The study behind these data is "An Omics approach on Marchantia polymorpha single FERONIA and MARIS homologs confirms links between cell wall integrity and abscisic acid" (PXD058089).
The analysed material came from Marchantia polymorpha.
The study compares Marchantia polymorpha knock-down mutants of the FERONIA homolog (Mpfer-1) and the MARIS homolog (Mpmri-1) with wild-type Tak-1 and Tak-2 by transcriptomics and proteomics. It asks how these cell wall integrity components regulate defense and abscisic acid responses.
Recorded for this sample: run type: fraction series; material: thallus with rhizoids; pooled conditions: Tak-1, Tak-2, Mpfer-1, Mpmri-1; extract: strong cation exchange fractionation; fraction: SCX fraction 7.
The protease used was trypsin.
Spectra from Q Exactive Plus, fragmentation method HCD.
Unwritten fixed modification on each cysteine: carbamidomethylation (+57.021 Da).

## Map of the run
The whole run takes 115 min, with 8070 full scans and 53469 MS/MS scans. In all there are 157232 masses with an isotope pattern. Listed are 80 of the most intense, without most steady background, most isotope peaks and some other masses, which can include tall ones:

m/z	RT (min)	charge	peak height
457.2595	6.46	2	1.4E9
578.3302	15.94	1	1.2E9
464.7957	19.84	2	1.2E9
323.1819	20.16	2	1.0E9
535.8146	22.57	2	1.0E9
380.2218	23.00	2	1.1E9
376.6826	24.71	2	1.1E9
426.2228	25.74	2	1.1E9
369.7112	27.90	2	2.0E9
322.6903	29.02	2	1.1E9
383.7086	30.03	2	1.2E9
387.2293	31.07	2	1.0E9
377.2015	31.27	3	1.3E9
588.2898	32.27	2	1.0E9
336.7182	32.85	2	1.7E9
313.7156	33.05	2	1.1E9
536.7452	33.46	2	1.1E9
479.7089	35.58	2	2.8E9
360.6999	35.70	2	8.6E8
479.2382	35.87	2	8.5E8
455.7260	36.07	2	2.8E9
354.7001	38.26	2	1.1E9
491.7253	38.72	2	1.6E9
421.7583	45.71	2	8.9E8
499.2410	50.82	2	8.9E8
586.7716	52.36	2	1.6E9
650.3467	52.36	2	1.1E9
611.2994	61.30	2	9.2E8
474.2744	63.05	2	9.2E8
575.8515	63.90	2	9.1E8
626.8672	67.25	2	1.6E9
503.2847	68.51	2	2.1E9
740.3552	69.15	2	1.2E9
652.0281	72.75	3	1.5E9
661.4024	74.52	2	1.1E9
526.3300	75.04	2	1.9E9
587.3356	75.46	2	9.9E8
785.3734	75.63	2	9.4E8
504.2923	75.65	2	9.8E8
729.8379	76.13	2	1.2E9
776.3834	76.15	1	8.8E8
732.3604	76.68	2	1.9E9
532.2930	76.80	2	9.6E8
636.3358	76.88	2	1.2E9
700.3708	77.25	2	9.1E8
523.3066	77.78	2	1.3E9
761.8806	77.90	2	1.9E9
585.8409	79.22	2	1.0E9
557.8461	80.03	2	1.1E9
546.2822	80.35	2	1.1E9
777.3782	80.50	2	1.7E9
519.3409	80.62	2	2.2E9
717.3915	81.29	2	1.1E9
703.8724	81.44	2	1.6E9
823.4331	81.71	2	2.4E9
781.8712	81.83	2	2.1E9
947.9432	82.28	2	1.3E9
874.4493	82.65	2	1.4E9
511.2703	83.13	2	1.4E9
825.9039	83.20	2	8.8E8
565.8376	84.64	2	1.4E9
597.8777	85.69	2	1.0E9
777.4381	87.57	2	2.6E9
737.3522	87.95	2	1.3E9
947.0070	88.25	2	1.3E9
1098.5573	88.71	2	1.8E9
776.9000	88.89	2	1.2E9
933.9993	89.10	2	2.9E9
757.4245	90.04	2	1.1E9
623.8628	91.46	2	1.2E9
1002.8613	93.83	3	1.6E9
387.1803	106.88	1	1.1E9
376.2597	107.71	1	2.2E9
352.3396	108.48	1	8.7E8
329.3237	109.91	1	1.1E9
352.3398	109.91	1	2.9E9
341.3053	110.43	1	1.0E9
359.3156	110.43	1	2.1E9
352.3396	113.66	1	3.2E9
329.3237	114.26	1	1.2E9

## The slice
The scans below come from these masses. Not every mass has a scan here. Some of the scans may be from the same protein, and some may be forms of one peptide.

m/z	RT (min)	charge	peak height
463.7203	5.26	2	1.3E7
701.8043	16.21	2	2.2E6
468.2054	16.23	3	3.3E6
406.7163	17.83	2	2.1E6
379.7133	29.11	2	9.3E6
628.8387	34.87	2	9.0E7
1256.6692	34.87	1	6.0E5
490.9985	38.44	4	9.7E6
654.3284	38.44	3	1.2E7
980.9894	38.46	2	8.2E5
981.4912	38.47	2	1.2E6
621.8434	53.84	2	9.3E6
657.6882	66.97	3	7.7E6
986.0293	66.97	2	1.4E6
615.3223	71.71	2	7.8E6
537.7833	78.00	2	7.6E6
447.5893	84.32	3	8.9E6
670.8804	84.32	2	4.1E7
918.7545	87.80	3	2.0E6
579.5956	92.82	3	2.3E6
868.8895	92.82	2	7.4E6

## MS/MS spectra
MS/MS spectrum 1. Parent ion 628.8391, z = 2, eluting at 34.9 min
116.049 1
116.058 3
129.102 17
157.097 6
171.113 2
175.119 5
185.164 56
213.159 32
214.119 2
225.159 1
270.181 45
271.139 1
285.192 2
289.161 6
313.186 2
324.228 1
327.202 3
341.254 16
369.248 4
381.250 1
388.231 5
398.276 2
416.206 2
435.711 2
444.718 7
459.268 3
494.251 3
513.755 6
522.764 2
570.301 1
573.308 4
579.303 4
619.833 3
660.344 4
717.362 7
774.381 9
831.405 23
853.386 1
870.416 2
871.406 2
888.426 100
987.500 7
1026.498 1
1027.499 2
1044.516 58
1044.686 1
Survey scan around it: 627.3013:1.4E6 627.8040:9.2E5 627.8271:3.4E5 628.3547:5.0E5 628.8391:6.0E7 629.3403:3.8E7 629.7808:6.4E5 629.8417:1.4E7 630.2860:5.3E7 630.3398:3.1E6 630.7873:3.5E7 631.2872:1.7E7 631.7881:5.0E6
Top hit: VIGVGGGGSNAVNR
Confidence: 99%
Protein: Uncharacterized protein (AXG93_2956s1200, A0A176WAR6)
Fragment assignments:
ion	m/z
y1	175.119
y2	289.161
y3	388.231
y4	459.268
y5	573.308
y6	660.344
y7	717.362
y8	774.381
y9	831.405
y9++	416.206
y10	888.426
y10++	444.718
y11	987.500
y11++	494.251
y12	1044.516
y12++	522.764
y13++	579.303
b2	213.159
b3	270.181
b4	369.248
y10-H2O	870.416
y10-NH3	871.406
y10-H2O++	435.711
y12-H2O	1026.498
y12-NH3	1027.499
y12-H2O++	513.755
y13-H2O++	570.301
a2	185.164
a4	341.254
p-H2O++	619.833
int. GV-CO	129.102
int. GV	157.097
int. IG	171.113
int. VN	214.119
int. GVGG	271.139
int. IGVG	327.202

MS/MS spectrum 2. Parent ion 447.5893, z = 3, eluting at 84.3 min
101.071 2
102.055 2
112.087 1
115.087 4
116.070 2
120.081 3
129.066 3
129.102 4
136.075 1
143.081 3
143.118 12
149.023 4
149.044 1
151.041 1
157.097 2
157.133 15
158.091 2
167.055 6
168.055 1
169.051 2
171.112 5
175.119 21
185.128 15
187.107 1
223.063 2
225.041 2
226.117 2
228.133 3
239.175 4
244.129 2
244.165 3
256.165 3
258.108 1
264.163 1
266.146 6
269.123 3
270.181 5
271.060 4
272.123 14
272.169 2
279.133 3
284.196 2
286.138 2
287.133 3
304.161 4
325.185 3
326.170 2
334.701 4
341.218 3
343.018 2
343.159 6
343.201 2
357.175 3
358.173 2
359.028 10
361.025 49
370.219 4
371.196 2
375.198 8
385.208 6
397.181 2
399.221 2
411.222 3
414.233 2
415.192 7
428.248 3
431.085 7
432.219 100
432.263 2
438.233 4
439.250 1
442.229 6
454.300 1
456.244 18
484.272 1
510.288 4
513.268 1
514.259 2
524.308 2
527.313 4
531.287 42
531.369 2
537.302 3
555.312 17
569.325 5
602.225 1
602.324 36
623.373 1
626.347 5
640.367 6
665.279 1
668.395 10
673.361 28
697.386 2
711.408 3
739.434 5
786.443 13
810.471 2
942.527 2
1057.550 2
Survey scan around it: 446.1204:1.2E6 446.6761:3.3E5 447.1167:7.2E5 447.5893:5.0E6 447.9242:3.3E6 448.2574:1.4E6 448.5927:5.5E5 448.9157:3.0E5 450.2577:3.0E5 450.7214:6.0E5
Top hit: LAVDGVLAAVGAER
Confidence: 99%
Protein: Ubiquitin carboxyl-terminal hydrolase (AXG93_2381s1230, A0A176VP45)
Fragment assignments:
ion	m/z
y1	175.119
y2	304.161
y3	375.198
y4	432.219
y5	531.287
y5++	266.146
y6	602.324
y7	673.361
y8	786.443
y10	942.527
b2	185.128
b3	284.196
b4	399.221
b5	456.244
b6	555.312
b7	668.395
b8	739.434
b9	810.471
y1-NH3	158.091
y2-NH3	287.133
y3-NH3	358.173
y4-NH3	415.192
y5-NH3	514.259
y8-NH3++	385.208
b5-H2O	438.233
b6-H2O	537.302
a2	157.133
a5	428.248
int. GA-CO	101.071
int. AA-CO	115.087
int. GA	129.066
int. GV-CO	129.102
int. AA	143.081
int. AV-CO	143.118
int. GV	157.097
int. AV	171.112
int. AVG	228.133
int. LAA	256.165
int. GAE	258.108
int. GVL	270.181
int. VDG	272.123
int. AVD	286.138
int. GVLA	341.218
int. AVDG	343.159
int. VGAE	357.175
Imm-E	102.055
Imm-R-NH3	112.087

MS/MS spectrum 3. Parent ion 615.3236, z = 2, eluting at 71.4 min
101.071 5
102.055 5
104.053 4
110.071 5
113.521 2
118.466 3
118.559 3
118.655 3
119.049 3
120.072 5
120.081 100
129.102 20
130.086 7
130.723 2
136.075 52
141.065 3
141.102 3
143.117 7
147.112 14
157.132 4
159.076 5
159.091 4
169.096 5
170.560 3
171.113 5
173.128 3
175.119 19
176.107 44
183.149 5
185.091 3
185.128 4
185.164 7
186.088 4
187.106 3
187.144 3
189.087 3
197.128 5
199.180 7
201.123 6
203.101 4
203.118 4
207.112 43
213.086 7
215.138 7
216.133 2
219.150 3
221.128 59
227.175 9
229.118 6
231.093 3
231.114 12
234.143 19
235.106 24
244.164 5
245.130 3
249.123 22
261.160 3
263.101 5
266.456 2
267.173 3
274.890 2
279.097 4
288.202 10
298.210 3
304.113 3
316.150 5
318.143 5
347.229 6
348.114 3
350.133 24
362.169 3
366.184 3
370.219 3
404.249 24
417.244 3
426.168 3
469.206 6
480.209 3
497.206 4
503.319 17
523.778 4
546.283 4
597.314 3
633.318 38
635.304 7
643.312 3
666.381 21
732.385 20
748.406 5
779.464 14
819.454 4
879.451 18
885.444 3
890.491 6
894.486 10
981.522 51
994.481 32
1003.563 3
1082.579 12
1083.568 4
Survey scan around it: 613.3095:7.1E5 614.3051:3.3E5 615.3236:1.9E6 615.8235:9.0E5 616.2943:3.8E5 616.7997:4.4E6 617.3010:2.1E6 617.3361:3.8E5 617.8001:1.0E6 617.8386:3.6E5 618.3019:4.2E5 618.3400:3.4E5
Top hit: FTSDLYVGISK
Confidence: 99%
Protein: EF-hand domain-containing protein (AXG93_3415s1070, A0A176WEJ5)
Fragment assignments:
ion	m/z
y1	147.112
y2	234.143
y3	347.229
y4	404.249
y5	503.319
y6	666.381
y7	779.464
y8	894.486
y9	981.522
y10	1082.579
b2	249.123
y1-H2O	129.102
y1-NH3	130.086
y2-H2O	216.133
b2-H2O	231.114
b3-H2O	318.143
a2	221.128
int. GI-CO	143.117
int. GI	171.113
int. IS-CO	173.128
int. TS	189.087
int. IS	201.123
int. DL	229.118
int. TSD	304.113
int. SDL	316.150
Imm-F	120.081
Imm-Y	136.075

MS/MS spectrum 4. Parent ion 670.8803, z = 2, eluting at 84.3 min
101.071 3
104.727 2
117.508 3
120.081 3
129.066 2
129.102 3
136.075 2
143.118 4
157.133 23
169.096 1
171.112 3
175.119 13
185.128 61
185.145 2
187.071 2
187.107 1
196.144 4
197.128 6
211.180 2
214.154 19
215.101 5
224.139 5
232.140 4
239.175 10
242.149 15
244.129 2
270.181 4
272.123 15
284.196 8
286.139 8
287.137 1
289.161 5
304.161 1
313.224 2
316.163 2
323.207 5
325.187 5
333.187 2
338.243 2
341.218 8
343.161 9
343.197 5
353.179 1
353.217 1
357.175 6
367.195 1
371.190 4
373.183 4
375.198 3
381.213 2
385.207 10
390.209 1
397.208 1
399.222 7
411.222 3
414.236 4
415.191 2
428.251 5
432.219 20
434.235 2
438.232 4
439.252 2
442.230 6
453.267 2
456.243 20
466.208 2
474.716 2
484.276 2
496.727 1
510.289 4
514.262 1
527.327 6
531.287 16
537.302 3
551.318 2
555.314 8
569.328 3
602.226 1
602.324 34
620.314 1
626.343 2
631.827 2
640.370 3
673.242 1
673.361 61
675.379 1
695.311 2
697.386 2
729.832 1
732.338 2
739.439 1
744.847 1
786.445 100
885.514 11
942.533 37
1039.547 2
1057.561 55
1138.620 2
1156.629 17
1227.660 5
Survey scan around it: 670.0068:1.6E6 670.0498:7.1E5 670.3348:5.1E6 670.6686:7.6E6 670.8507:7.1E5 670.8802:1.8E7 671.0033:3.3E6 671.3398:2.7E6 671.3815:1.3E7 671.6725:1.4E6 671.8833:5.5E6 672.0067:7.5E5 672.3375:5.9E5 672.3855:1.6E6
Same neutral mass as scan 2, in a different charge state and at about the same time. Shared peaks include scan 2's y2, y3, y4, y5, y6, y7, y8 and y10.
Top hit: LAVDGVLAAVGAER
Confidence: 99%
Protein: Ubiquitin carboxyl-terminal hydrolase (AXG93_2381s1230, A0A176VP45)
Fragment assignments:
ion	m/z
y1	175.119
y2	304.161
y3	375.198
y4	432.219
y5	531.287
y6	602.324
y7	673.361
y8	786.445
y9	885.514
y10	942.533
y11	1057.561
y12	1156.629
y13	1227.660
b2	185.128
b3	284.196
b4	399.222
b5	456.243
b6	555.314
b8	739.439
y2-NH3	287.137
y4-NH3	415.191
y5-NH3	514.262
y11-H2O	1039.547
y12-H2O	1138.620
b4-H2O	381.213
b5-H2O	438.232
b6-H2O	537.302
a2	157.133
a5	428.251
int. GA-CO	101.071
int. GA	129.066
int. AV-CO	143.118
int. AV	171.112
int. VD-CO	187.107
int. VD	215.101
int. AAV	242.149
int. GVL	270.181
int. VDG	272.123
int. AVD	286.139
int. GVLA	341.218
int. AVDG	343.161
int. VGAE	357.175
int. VDGV	371.190
int. DGVL	385.207

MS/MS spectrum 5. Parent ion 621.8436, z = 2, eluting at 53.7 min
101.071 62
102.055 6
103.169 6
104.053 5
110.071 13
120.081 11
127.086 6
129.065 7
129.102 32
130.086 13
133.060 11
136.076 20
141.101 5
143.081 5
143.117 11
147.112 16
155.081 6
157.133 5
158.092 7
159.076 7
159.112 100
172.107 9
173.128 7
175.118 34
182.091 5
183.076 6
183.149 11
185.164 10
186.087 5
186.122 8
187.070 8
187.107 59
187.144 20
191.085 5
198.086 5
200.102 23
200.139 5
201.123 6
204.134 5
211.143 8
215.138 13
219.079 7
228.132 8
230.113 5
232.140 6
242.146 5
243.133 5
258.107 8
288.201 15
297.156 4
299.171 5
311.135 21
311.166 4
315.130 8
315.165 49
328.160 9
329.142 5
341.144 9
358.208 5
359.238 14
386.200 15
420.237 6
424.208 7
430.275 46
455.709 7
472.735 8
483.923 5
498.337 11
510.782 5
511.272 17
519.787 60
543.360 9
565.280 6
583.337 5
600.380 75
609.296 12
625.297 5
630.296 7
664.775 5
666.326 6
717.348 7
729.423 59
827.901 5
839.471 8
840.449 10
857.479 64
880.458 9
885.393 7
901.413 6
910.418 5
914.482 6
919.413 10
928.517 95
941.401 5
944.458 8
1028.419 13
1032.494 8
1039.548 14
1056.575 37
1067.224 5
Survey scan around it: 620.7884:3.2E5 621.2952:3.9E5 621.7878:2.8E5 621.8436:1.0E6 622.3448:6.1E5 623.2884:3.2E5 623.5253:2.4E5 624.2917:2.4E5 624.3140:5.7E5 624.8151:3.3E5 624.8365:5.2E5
Top hit: SVQAQEGIAALR
Confidence: 99%
Protein: Uncharacterized protein (AXG93_2956s1200, A0A176WAR6)
Fragment assignments:
ion	m/z
y1	175.118
y2	288.201
y3	359.238
y4	430.275
y5	543.360
y6	600.380
y7	729.423
y8	857.479
y9	928.517
y10	1056.575
b2	187.107
b3	315.165
b4	386.200
y1-NH3	158.092
y8-H2O	839.471
y8-NH3	840.449
y8-H2O++	420.237
y10-NH3	1039.548
y10-H2O++	519.787
b3-H2O	297.156
b6-H2O	625.297
a2	159.112
a4	358.208
int. AA	143.081
int. EG-CO	159.076
int. QA-CO	172.107
int. EG	187.070
int. QA	200.102
int. VQ-CO	200.139
int. VQ	228.132
int. QE-CO	230.113
int. QE	258.107
int. VQA	299.171
int. AQE-H2O	311.135
int. QEG	315.130
int. QAQ	328.160
int. AQE	329.142
Imm-Q	101.071
Imm-E	102.055

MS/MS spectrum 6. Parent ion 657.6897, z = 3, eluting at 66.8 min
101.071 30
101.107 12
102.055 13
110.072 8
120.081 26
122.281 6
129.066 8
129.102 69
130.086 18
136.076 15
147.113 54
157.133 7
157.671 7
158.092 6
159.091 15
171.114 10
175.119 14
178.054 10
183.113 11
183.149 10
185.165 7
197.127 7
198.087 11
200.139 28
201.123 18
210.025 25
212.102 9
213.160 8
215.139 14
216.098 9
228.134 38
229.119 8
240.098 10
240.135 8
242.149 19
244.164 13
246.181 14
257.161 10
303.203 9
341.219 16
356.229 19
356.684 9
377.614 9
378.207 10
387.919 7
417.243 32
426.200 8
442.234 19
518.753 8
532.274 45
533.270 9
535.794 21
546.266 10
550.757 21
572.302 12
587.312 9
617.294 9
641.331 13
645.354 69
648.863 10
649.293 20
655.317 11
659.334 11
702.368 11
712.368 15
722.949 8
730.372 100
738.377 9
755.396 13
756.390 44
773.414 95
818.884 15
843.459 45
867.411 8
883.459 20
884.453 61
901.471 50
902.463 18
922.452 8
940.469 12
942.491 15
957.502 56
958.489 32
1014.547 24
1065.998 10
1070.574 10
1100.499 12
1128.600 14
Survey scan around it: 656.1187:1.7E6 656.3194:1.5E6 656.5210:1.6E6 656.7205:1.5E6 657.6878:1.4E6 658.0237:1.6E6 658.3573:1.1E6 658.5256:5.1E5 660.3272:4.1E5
Top hit: KQVSESALNLQQLDNGVK
Confidence: 99%
Protein: Ubiquitin carboxyl-terminal hydrolase (AXG93_2381s1230, A0A176VP45)
Fragment assignments:
ion	m/z
y1	147.113
y2	246.181
y3	303.203
y4	417.243
y5	532.274
y6	645.354
y7	773.414
y8	901.471
y9	1014.547
y10	1128.600
b2	257.161
b3	356.229
b5	572.302
b6	659.334
b7	730.372
b8	843.459
b9	957.502
b10	1070.574
b10++	535.794
y1-H2O	129.102
y1-NH3	130.086
y7-H2O	755.396
y7-NH3	756.390
y7-H2O++	378.207
y8-H2O	883.459
y8-NH3	884.453
y8-H2O++	442.234
b2-NH3	240.135
b2-H2O++	120.081
b6-H2O	641.331
b7-H2O	712.368
b7-H2O++	356.684
b9-NH3	940.469
a1	101.107
int. QV-CO	200.139
int. LD-CO	201.123
int. QV	228.134
int. LD	229.119
int. LQ	242.149
int. LNL	341.219
Imm-Q	101.071
Imm-E	102.055

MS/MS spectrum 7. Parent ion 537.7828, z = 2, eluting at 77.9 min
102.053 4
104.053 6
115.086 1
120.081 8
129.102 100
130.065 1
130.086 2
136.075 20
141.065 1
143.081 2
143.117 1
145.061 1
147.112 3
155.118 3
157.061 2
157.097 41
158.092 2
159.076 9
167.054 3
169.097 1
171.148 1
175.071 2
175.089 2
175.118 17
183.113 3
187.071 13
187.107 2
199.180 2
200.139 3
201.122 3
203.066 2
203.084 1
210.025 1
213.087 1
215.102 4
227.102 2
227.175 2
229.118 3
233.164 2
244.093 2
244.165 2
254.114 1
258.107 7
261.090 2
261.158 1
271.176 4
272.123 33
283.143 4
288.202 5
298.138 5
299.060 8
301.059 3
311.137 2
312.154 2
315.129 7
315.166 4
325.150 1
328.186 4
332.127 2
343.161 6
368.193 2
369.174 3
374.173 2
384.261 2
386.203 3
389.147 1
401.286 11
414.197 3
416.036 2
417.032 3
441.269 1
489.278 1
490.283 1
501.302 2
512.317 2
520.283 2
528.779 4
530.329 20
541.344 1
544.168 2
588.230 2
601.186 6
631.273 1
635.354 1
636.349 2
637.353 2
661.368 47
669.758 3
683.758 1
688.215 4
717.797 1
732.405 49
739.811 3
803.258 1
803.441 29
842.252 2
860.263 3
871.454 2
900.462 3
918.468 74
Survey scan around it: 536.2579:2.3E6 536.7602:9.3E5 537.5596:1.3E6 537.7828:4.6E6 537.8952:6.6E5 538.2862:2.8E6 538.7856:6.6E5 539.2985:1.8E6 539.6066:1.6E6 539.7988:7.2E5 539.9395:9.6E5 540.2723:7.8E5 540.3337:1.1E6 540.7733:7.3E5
Top hit: GVDAAMELLR
Confidence: 99%
Protein: Ubiquitin carboxyl-terminal hydrolase (AXG93_2381s1230, A0A176VP45)
Fragment assignments:
ion	m/z
y1	175.118
y2	288.202
y3	401.286
y4	530.329
y5	661.368
y6	732.405
y7	803.441
y8	918.468
b2	157.097
b3	272.123
b4	343.161
b5	414.197
y1-NH3	158.092
y2-NH3	271.176
y3-NH3	384.261
y4-H2O	512.317
b3-H2O	254.114
b4-H2O	325.150
a2	129.102
a4	315.166
a5	386.203
p-H2O++	528.779
int. AA-CO	115.086
int. AA	143.081
int. DA-CO	159.076
int. AM-CO	175.089
int. DA	187.071
int. VD-CO	187.107
int. LL-CO	199.180
int. AM	203.084
int. VD	215.102
int. LL	227.175
int. DAA	258.107
int. ME	261.090
int. AME	332.127
int. MEL	374.173
int. DAAM	389.147
Imm-M	104.053

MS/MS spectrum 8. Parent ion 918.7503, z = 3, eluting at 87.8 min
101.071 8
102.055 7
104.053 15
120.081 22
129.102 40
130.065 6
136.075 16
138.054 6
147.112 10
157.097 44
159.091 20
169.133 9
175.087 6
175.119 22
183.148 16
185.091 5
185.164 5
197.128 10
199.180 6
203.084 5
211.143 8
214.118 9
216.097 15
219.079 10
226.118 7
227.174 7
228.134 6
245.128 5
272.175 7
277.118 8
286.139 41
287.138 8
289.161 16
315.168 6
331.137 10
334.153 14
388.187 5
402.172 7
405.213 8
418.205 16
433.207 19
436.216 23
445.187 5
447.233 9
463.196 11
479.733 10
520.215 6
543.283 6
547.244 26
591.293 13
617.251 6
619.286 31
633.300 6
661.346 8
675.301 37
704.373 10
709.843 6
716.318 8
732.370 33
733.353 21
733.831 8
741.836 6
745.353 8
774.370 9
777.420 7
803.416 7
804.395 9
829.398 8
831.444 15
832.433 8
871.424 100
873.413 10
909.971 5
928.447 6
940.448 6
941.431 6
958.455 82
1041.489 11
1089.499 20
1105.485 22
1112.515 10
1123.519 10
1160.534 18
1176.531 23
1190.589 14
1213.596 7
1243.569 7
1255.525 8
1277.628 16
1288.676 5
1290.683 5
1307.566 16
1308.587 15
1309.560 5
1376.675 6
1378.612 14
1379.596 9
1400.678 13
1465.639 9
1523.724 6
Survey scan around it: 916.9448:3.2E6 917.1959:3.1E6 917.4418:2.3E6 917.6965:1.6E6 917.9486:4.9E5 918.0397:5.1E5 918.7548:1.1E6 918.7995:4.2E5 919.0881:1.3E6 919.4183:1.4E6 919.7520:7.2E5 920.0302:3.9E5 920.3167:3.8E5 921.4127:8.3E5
Top hit: GVEFWIVNTDSQAM[Oxidation]AMSPVQEENR
Confidence: 55%
Other candidates: GVEFWIVNTDSQAMAM[Oxidation]SPVQEENR, probability 30%
Protein: Uncharacterized protein (AXG93_2956s1200, A0A176WAR6)
Fragment assignments under the best match:
ion	m/z
y1	175.119
y2	289.161
y3	418.205
y4	547.244
y5	675.301
y6	774.370
y7	871.424
y7++	436.216
y8	958.455
y8++	479.733
y9	1089.499
y10	1160.534
y11	1307.566
y12	1378.612
b2	157.097
b3	286.139
b4	433.207
b5	619.286
b6	732.370
b7	831.444
y8-H2O	940.448
y8-NH3	941.431
y11-CH4SO	1243.569
b8-NH3	928.447
a2	129.102
a4	405.213
a5	591.293
a6	704.373
int. PV-CO	169.133
int. SP	185.091
int. PV	197.128
int. AM	203.084
int. VN	214.118
int. NT	216.097
int. AM[Oxidation]	219.079
int. VQ	228.134
int. EF	277.118
int. VNT	315.168
int. FW	334.153
int. EFW-H2O	445.187
int. EFW	463.196
Imm-Q	101.071
Imm-E	102.055
Imm-M	104.053
Imm-F	120.081
Imm-W	159.091

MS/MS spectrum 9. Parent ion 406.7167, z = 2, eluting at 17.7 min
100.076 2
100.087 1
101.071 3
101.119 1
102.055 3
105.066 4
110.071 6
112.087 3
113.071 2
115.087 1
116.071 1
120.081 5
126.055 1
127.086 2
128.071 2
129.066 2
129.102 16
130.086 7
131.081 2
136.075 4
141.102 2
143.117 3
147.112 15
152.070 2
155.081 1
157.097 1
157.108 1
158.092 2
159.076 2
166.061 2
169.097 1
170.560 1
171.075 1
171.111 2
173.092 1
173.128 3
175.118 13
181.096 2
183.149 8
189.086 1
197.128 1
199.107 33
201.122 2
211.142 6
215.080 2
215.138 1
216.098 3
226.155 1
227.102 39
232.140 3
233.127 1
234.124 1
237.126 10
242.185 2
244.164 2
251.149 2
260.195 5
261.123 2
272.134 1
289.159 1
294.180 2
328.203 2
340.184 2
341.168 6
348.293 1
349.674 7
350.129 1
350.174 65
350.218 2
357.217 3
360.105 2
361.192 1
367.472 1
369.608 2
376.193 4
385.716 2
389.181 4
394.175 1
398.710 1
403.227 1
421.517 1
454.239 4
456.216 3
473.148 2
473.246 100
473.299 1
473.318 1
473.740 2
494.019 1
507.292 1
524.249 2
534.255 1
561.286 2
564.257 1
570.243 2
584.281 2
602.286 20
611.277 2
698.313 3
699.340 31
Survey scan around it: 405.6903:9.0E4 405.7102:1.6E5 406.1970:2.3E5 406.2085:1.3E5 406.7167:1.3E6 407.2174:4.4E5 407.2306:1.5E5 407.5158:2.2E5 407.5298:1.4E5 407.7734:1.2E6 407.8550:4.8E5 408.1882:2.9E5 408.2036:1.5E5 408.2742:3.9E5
Top hit: IPEPSNR
Confidence: 99%
Protein: Ubiquitin carboxyl-terminal hydrolase (AXG93_2381s1230, A0A176VP45)
Fragment assignments:
ion	m/z
y1	175.118
y2	289.159
y3	376.193
y4	473.246
y4++	237.126
y5	602.286
y6	699.340
y6++	350.174
b2	211.142
b3	340.184
y1-H2O	157.108
y1-NH3	158.092
y2-NH3	272.134
y4-NH3	456.216
y5-H2O	584.281
y6-H2O++	341.168
a2	183.149
int. PE-CO	199.107
int. PE	227.102
Imm-E	102.055
Imm-R-NH3	112.087

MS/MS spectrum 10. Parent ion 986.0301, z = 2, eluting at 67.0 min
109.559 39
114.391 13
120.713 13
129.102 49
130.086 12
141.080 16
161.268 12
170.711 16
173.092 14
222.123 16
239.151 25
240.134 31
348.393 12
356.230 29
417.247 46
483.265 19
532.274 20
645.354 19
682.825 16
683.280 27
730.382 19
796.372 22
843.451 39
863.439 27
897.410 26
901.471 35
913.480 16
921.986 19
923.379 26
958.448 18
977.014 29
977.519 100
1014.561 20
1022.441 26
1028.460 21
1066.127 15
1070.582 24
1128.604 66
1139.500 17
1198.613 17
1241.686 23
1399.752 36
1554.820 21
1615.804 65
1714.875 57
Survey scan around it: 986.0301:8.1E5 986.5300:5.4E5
Same neutral mass as scan 6, at another charge and at about the same time. Recurring here: scan 6's b8, b10, y4, y5, y6, y8, y9 and y10.
Top hit: KQVSESALNLQQLDNGVK
Confidence: 99%
Protein: Ubiquitin carboxyl-terminal hydrolase (AXG93_2381s1230, A0A176VP45)
Fragment assignments:
ion	m/z
y4	417.247
y5	532.274
y6	645.354
y8	901.471
y9	1014.561
y10	1128.604
y11	1241.686
y13	1399.752
y15	1615.804
y16	1714.875
y17++	921.986
b3	356.230
b7	730.382
b8	843.451
b10	1070.582
b14	1554.820
b16++	863.439
y1-H2O	129.102
y1-NH3	130.086
y17-NH3++	913.480
b2-H2O	239.151
b2-NH3	240.134
p-H2O++	977.014
p-NH3++	977.519

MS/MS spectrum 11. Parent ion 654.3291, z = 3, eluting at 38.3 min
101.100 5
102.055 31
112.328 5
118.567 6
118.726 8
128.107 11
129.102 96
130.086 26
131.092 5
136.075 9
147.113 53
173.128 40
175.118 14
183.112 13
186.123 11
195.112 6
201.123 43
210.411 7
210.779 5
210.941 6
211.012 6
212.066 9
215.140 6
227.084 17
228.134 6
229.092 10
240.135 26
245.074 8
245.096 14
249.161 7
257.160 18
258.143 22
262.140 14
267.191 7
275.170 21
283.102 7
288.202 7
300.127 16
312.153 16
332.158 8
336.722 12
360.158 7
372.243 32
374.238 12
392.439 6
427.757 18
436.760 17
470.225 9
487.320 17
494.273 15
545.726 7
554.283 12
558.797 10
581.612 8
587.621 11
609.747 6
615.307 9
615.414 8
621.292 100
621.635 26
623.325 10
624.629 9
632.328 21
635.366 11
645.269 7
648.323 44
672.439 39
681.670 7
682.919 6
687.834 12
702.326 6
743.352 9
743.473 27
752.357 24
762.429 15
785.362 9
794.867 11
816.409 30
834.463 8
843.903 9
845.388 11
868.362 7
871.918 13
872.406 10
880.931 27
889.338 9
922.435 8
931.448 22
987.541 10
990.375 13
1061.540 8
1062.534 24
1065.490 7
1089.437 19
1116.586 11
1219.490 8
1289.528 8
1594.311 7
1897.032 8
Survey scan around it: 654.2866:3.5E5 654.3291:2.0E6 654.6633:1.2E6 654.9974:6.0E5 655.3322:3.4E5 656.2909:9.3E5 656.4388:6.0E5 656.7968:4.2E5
Top hit: VTEKEEEEDEAGKLVQK
Confidence: 99%
Protein: Ubiquitin carboxyl-terminal hydrolase (AXG93_2381s1230, A0A176VP45)
Fragment assignments:
ion	m/z
y1	147.113
y2	275.170
y3	374.238
y4	487.320
y5	615.414
y6	672.439
y6++	336.722
y7	743.473
y7++	372.243
y8++	436.760
y9	987.541
y9++	494.273
y10	1116.586
y10++	558.797
y11++	623.325
y12++	687.834
y13++	752.357
y14++	816.409
y15++	880.931
y15+++	587.621
y16++	931.448
b2	201.123
b7	845.388
b9	1089.437
b10++	609.747
b11	1289.528
b11++	645.269
b15++	843.903
y1-H2O	129.102
y1-NH3	130.086
y2-H2O	257.160
y2-NH3	258.143
y8-H2O++	427.757
y13-H2O++	743.352
y15-H2O++	871.918
y15-NH3++	872.406
y16-H2O++	922.435
b2-H2O	183.112
b3-H2O	312.153
b14-H2O++	785.362
a2	173.128
p-H2O+++	648.323
int. GK	186.123
int. VQ	228.134
int. ED	245.074
Imm-E	102.055

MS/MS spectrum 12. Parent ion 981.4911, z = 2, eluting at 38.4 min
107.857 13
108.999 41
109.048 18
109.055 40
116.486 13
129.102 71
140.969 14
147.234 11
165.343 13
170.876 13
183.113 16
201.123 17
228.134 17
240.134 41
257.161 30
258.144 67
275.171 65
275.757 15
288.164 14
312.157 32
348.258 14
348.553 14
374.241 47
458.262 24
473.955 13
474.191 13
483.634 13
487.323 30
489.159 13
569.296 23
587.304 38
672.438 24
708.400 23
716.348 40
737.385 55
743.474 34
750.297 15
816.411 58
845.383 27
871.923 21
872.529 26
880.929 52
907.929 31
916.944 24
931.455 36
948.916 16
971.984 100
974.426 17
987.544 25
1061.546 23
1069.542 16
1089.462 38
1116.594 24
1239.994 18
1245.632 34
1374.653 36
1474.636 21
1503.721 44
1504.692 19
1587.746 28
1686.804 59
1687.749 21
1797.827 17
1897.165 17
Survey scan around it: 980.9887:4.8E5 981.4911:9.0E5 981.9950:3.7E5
Top hit: VTEKEEEEDEAGKLVQK with an M+1 precursor
Confidence: 99%
Protein: Ubiquitin carboxyl-terminal hydrolase (AXG93_2381s1230, A0A176VP45)
Fragment assignments:
ion	m/z
y2	275.171
y3	374.241
y4	487.323
y6	672.438
y7	743.474
y8	872.529
y9	987.544
y10	1116.594
y11	1245.632
y12	1374.653
y13	1503.721
y14++	816.411
y15++	880.929
y16++	931.455
b2	201.123
b4	458.262
b5	587.304
b6	716.348
b7	845.383
b8	974.426
b9	1089.462
b13	1474.636
b14	1587.746
b15	1686.804
b16++	907.929
y1-H2O	129.102
y2-H2O	257.161
y2-NH3	258.144
y15-H2O++	871.923
b2-H2O	183.113
b3-H2O	312.157
b5-H2O	569.296
b16-NH3	1797.827
p-H2O++	971.984
int. VQ	228.134

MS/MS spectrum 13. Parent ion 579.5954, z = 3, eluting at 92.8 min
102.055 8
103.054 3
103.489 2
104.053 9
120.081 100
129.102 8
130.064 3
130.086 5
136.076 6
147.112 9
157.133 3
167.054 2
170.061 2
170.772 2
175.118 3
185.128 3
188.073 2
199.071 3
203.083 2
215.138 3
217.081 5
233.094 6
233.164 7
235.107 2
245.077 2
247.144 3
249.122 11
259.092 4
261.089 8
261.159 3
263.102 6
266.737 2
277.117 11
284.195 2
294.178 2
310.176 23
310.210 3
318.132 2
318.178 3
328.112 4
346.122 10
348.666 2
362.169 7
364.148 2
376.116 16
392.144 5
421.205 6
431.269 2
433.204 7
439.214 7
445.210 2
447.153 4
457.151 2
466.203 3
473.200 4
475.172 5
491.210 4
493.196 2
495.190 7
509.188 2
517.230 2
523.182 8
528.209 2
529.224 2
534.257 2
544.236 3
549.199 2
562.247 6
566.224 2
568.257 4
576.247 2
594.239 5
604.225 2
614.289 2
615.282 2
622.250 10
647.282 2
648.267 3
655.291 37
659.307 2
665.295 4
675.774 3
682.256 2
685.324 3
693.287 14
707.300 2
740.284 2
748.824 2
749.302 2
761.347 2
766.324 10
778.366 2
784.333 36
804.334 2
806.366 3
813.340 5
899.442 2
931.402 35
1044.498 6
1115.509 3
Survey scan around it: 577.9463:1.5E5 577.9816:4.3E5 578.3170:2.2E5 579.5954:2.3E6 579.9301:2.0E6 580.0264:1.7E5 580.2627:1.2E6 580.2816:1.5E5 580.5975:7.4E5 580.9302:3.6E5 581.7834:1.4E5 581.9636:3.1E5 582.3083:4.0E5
Top hit: MEDFVALFESEEYK
Confidence: 99%
Protein: EthD domain-containing protein (Mp_1g08330, A0AAF6AMW8)
Fragment assignments:
ion	m/z
y1	147.112
y2	310.176
y3	439.214
y4	568.257
y5	655.291
y6	784.333
y7	931.402
y7++	466.203
y8	1044.498
y9	1115.509
b2	261.089
b3	376.116
b4	523.182
b5	622.250
b6	693.287
b7	806.366
y1-H2O	129.102
y1-NH3	130.086
y3-H2O	421.205
y6-H2O	766.324
a2	233.094
a4	495.190
a6	665.295
int. AL-CO	157.133
int. AL	185.128
int. ES-H2O	199.071
int. ES	217.081
int. LF-CO	233.164
int. DF-CO	235.107
int. ED	245.077
int. FV	247.144
int. FE-CO	249.122
int. EE	259.092
int. LF	261.159
int. DF	263.102
int. FE	277.117
int. VAL	284.195
int. FVA	318.178
int. ESE-H2O	328.112
int. ESE	346.122
int. DFV	362.169
int. FES	364.148
int. EDF	392.144
int. DFVA	433.204
int. EDFV	491.210
int. SEEY	509.188
Imm-E	102.055
Imm-M	104.053
Imm-F	120.081
Imm-Y	136.076

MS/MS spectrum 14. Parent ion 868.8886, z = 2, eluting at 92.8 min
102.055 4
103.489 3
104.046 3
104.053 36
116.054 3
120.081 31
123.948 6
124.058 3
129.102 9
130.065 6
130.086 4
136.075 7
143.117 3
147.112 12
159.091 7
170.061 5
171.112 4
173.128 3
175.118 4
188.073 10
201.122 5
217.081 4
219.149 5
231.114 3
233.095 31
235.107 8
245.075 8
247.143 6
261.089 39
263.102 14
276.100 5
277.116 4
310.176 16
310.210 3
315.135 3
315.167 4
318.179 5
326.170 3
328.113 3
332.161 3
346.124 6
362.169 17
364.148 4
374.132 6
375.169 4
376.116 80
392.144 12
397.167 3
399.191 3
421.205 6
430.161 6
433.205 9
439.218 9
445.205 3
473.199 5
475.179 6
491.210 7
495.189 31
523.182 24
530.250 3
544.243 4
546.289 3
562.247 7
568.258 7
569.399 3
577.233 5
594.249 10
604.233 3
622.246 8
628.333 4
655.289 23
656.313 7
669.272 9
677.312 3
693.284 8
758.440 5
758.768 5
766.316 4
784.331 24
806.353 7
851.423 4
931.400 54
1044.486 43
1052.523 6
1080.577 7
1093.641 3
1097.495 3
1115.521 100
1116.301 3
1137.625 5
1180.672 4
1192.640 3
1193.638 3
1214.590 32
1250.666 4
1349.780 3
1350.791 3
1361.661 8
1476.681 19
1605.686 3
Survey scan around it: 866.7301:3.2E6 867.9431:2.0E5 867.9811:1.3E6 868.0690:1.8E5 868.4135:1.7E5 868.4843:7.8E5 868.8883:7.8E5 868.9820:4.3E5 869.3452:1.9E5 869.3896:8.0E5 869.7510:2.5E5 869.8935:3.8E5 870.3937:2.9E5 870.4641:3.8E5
The same neutral mass as scan 13, at another charge and at about the same time. Shared peaks include that scan's y2, y3, y4, y5, y6, y7, y8 and y9.
Top hit: MEDFVALFESEEYK
Confidence: 99%
Protein: EthD domain-containing protein (Mp_1g08330, A0AAF6AMW8)
Fragment assignments:
ion	m/z
y1	147.112
y2	310.176
y3	439.218
y4	568.258
y5	655.289
y6	784.331
y7	931.400
y8	1044.486
y9	1115.521
y10	1214.590
y11	1361.661
y12	1476.681
b2	261.089
b3	376.116
b4	523.182
b5	622.246
b6	693.284
y1-H2O	129.102
y1-NH3	130.086
y3-H2O	421.205
y6-H2O	766.316
a2	233.095
a4	495.189
int. VA-CO	143.117
int. VA	171.112
int. ES	217.081
int. FV-CO	219.149
int. DF-CO	235.107
int. ED	245.075
int. FV	247.143
int. DF	263.102
int. FE	277.116
int. FVA	318.179
int. ESE-H2O	328.113
int. ESE	346.124
int. DFV	362.169
int. FES	364.148
int. EDF-H2O	374.132
int. EDF	392.144
int. DFVA	433.205
int. EDFV	491.210
Imm-E	102.055
Imm-M	104.053
Imm-F	120.081
Imm-Y	136.075

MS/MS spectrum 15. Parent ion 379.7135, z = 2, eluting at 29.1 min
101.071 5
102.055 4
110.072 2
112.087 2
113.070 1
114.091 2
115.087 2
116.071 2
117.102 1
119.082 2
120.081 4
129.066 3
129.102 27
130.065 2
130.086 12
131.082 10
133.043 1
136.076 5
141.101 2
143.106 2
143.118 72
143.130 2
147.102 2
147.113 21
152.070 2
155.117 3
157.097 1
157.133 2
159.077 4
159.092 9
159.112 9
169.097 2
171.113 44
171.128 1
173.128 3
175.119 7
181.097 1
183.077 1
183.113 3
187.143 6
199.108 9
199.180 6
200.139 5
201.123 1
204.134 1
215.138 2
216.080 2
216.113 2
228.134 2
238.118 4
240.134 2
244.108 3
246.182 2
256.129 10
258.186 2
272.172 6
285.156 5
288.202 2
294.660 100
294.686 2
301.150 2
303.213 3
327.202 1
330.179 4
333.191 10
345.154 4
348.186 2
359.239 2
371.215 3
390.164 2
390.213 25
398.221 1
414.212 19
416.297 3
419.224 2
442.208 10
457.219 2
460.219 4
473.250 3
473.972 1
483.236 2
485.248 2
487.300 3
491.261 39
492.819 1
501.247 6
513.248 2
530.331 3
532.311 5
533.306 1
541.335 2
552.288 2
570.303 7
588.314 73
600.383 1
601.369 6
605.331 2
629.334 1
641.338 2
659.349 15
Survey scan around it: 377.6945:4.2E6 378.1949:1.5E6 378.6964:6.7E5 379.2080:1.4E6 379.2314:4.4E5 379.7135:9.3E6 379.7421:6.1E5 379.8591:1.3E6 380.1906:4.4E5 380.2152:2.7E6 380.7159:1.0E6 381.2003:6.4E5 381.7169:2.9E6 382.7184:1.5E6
Top hit: VAPTGWK
Confidence: 99%
Protein: Ubiquitin carboxyl-terminal hydrolase (AXG93_2381s1230, A0A176VP45)
Fragment assignments:
ion	m/z
y1	147.113
y2	333.191
y3	390.213
y4	491.261
y5	588.314
y5++	294.660
y6	659.349
y6++	330.179
b2	171.113
y1-H2O	129.102
y1-NH3	130.086
y4-H2O	473.250
y5-H2O	570.303
y6-H2O	641.338
a2	143.118
int. TG-CO	131.082
int. AP-CO	141.101
int. TG	159.077
int. AP	169.097
int. PT-H2O	181.097
int. PT	199.108
int. GW-CO	216.113
int. PTG-H2O	238.118
int. GW	244.108
int. PTG	256.129
int. TGW	345.154
int. PTGW	442.208
Imm-W	159.092

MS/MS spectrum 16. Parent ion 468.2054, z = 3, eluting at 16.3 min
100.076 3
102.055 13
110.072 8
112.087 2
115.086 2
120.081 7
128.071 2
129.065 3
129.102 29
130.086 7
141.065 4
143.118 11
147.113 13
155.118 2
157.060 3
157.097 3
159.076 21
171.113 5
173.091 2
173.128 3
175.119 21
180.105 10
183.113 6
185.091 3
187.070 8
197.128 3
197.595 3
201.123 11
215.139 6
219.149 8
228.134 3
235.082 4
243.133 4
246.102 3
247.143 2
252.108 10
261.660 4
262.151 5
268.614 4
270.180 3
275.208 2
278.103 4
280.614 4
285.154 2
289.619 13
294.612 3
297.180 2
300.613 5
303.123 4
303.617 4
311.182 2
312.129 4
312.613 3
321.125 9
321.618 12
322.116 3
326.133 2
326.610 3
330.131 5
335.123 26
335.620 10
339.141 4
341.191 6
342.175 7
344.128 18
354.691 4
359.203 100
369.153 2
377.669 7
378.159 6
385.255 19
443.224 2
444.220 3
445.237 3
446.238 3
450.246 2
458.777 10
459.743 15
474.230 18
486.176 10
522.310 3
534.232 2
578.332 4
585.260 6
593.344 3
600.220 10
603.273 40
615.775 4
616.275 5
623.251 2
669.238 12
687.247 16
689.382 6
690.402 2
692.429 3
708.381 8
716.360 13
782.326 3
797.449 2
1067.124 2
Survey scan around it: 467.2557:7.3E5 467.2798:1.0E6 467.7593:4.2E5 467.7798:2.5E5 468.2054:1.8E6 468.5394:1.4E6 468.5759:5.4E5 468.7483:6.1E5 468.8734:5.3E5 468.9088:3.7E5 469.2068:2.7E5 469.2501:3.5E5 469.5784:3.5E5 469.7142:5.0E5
Top hit: NHSM[Oxidation]NSLEDPSR
Confidence: 99%
Protein: Ubiquitin carboxyl-terminal hydrolase (AXG93_2381s1230, A0A176VP45)
Fragment assignments:
ion	m/z
y1	175.119
y2	262.151
y3	359.203
y3++	180.105
y4	474.230
y5	603.273
y6	716.360
b2	252.108
b3	339.141
b4	486.176
b5	600.220
b5++	300.613
b6	687.247
b6++	344.128
y3-H2O	341.191
y3-NH3	342.175
y5-H2O	585.260
b2-NH3	235.082
b3-NH3	322.116
b6-CH4SO	623.251
b6-H2O	669.238
b6-H2O++	335.123
b7-H2O	782.326
int. PS-CO	157.097
int. SL-CO	173.128
int. SL-H2O	183.113
int. PS	185.091
int. SL	201.123
int. LE-CO	215.139
int. LE	243.133
Imm-E	102.055
Imm-H	110.072
Imm-R-NH3	112.087

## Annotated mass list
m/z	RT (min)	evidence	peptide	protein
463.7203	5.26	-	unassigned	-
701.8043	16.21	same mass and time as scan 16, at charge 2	NHSM[Oxidation]NSLEDPSR	Ubiquitin carboxyl-terminal hydrolase (A0A176VP45)
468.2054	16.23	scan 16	NHSM[Oxidation]NSLEDPSR	Ubiquitin carboxyl-terminal hydrolase (A0A176VP45)
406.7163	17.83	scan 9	IPEPSNR	Ubiquitin carboxyl-terminal hydrolase (A0A176VP45)
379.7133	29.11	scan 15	VAPTGWK	Ubiquitin carboxyl-terminal hydrolase (A0A176VP45)
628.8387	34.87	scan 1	VIGVGGGGSNAVNR	Uncharacterized protein (A0A176WAR6)
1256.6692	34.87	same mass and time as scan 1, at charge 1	VIGVGGGGSNAVNR	Uncharacterized protein (A0A176WAR6)
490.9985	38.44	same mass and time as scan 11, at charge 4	VTEKEEEEDEAGKLVQK	Ubiquitin carboxyl-terminal hydrolase (A0A176VP45)
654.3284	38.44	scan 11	VTEKEEEEDEAGKLVQK	Ubiquitin carboxyl-terminal hydrolase (A0A176VP45)
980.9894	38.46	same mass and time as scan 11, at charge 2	VTEKEEEEDEAGKLVQK	Ubiquitin carboxyl-terminal hydrolase (A0A176VP45)
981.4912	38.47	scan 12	VTEKEEEEDEAGKLVQK with an M+1 precursor	Ubiquitin carboxyl-terminal hydrolase (A0A176VP45)
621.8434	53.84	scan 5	SVQAQEGIAALR	Uncharacterized protein (A0A176WAR6)
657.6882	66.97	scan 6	KQVSESALNLQQLDNGVK	Ubiquitin carboxyl-terminal hydrolase (A0A176VP45)
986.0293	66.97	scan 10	KQVSESALNLQQLDNGVK	Ubiquitin carboxyl-terminal hydrolase (A0A176VP45)
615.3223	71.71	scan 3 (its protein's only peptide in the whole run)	FTSDLYVGISK	EF-hand domain-containing protein (A0A176WEJ5) (rests on one peptide)
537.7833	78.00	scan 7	GVDAAMELLR	Ubiquitin carboxyl-terminal hydrolase (A0A176VP45)
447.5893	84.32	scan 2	LAVDGVLAAVGAER	Ubiquitin carboxyl-terminal hydrolase (A0A176VP45)
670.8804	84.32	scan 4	LAVDGVLAAVGAER	Ubiquitin carboxyl-terminal hydrolase (A0A176VP45)
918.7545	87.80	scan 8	GVEFWIVNTDSQAM[Oxidation]AMSPVQEENR (site uncertain)	Uncharacterized protein (A0A176WAR6)
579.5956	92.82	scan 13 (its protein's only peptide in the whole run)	MEDFVALFESEEYK	EthD domain-containing protein (A0AAF6AMW8) (rests on one peptide)
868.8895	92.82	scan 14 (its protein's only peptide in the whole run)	MEDFVALFESEEYK	EthD domain-containing protein (A0AAF6AMW8) (rests on one peptide)

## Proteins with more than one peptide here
- Scans 1, 5 and 8: 3 peptides of Uncharacterized protein (AXG93_2956s1200, A0A176WAR6). These scans cover residues 171-184, 192-215 and 301-312 of its 633 residues.
- Scans 2, 4, 6, 7, 9, 10, 11, 12, 15 and 16: 7 peptides of Ubiquitin carboxyl-terminal hydrolase (AXG93_2381s1230, A0A176VP45). These scans cover residues 2-11, 19-25, 136-149, 161-185, 386-402 and 442-453 of its 816 residues.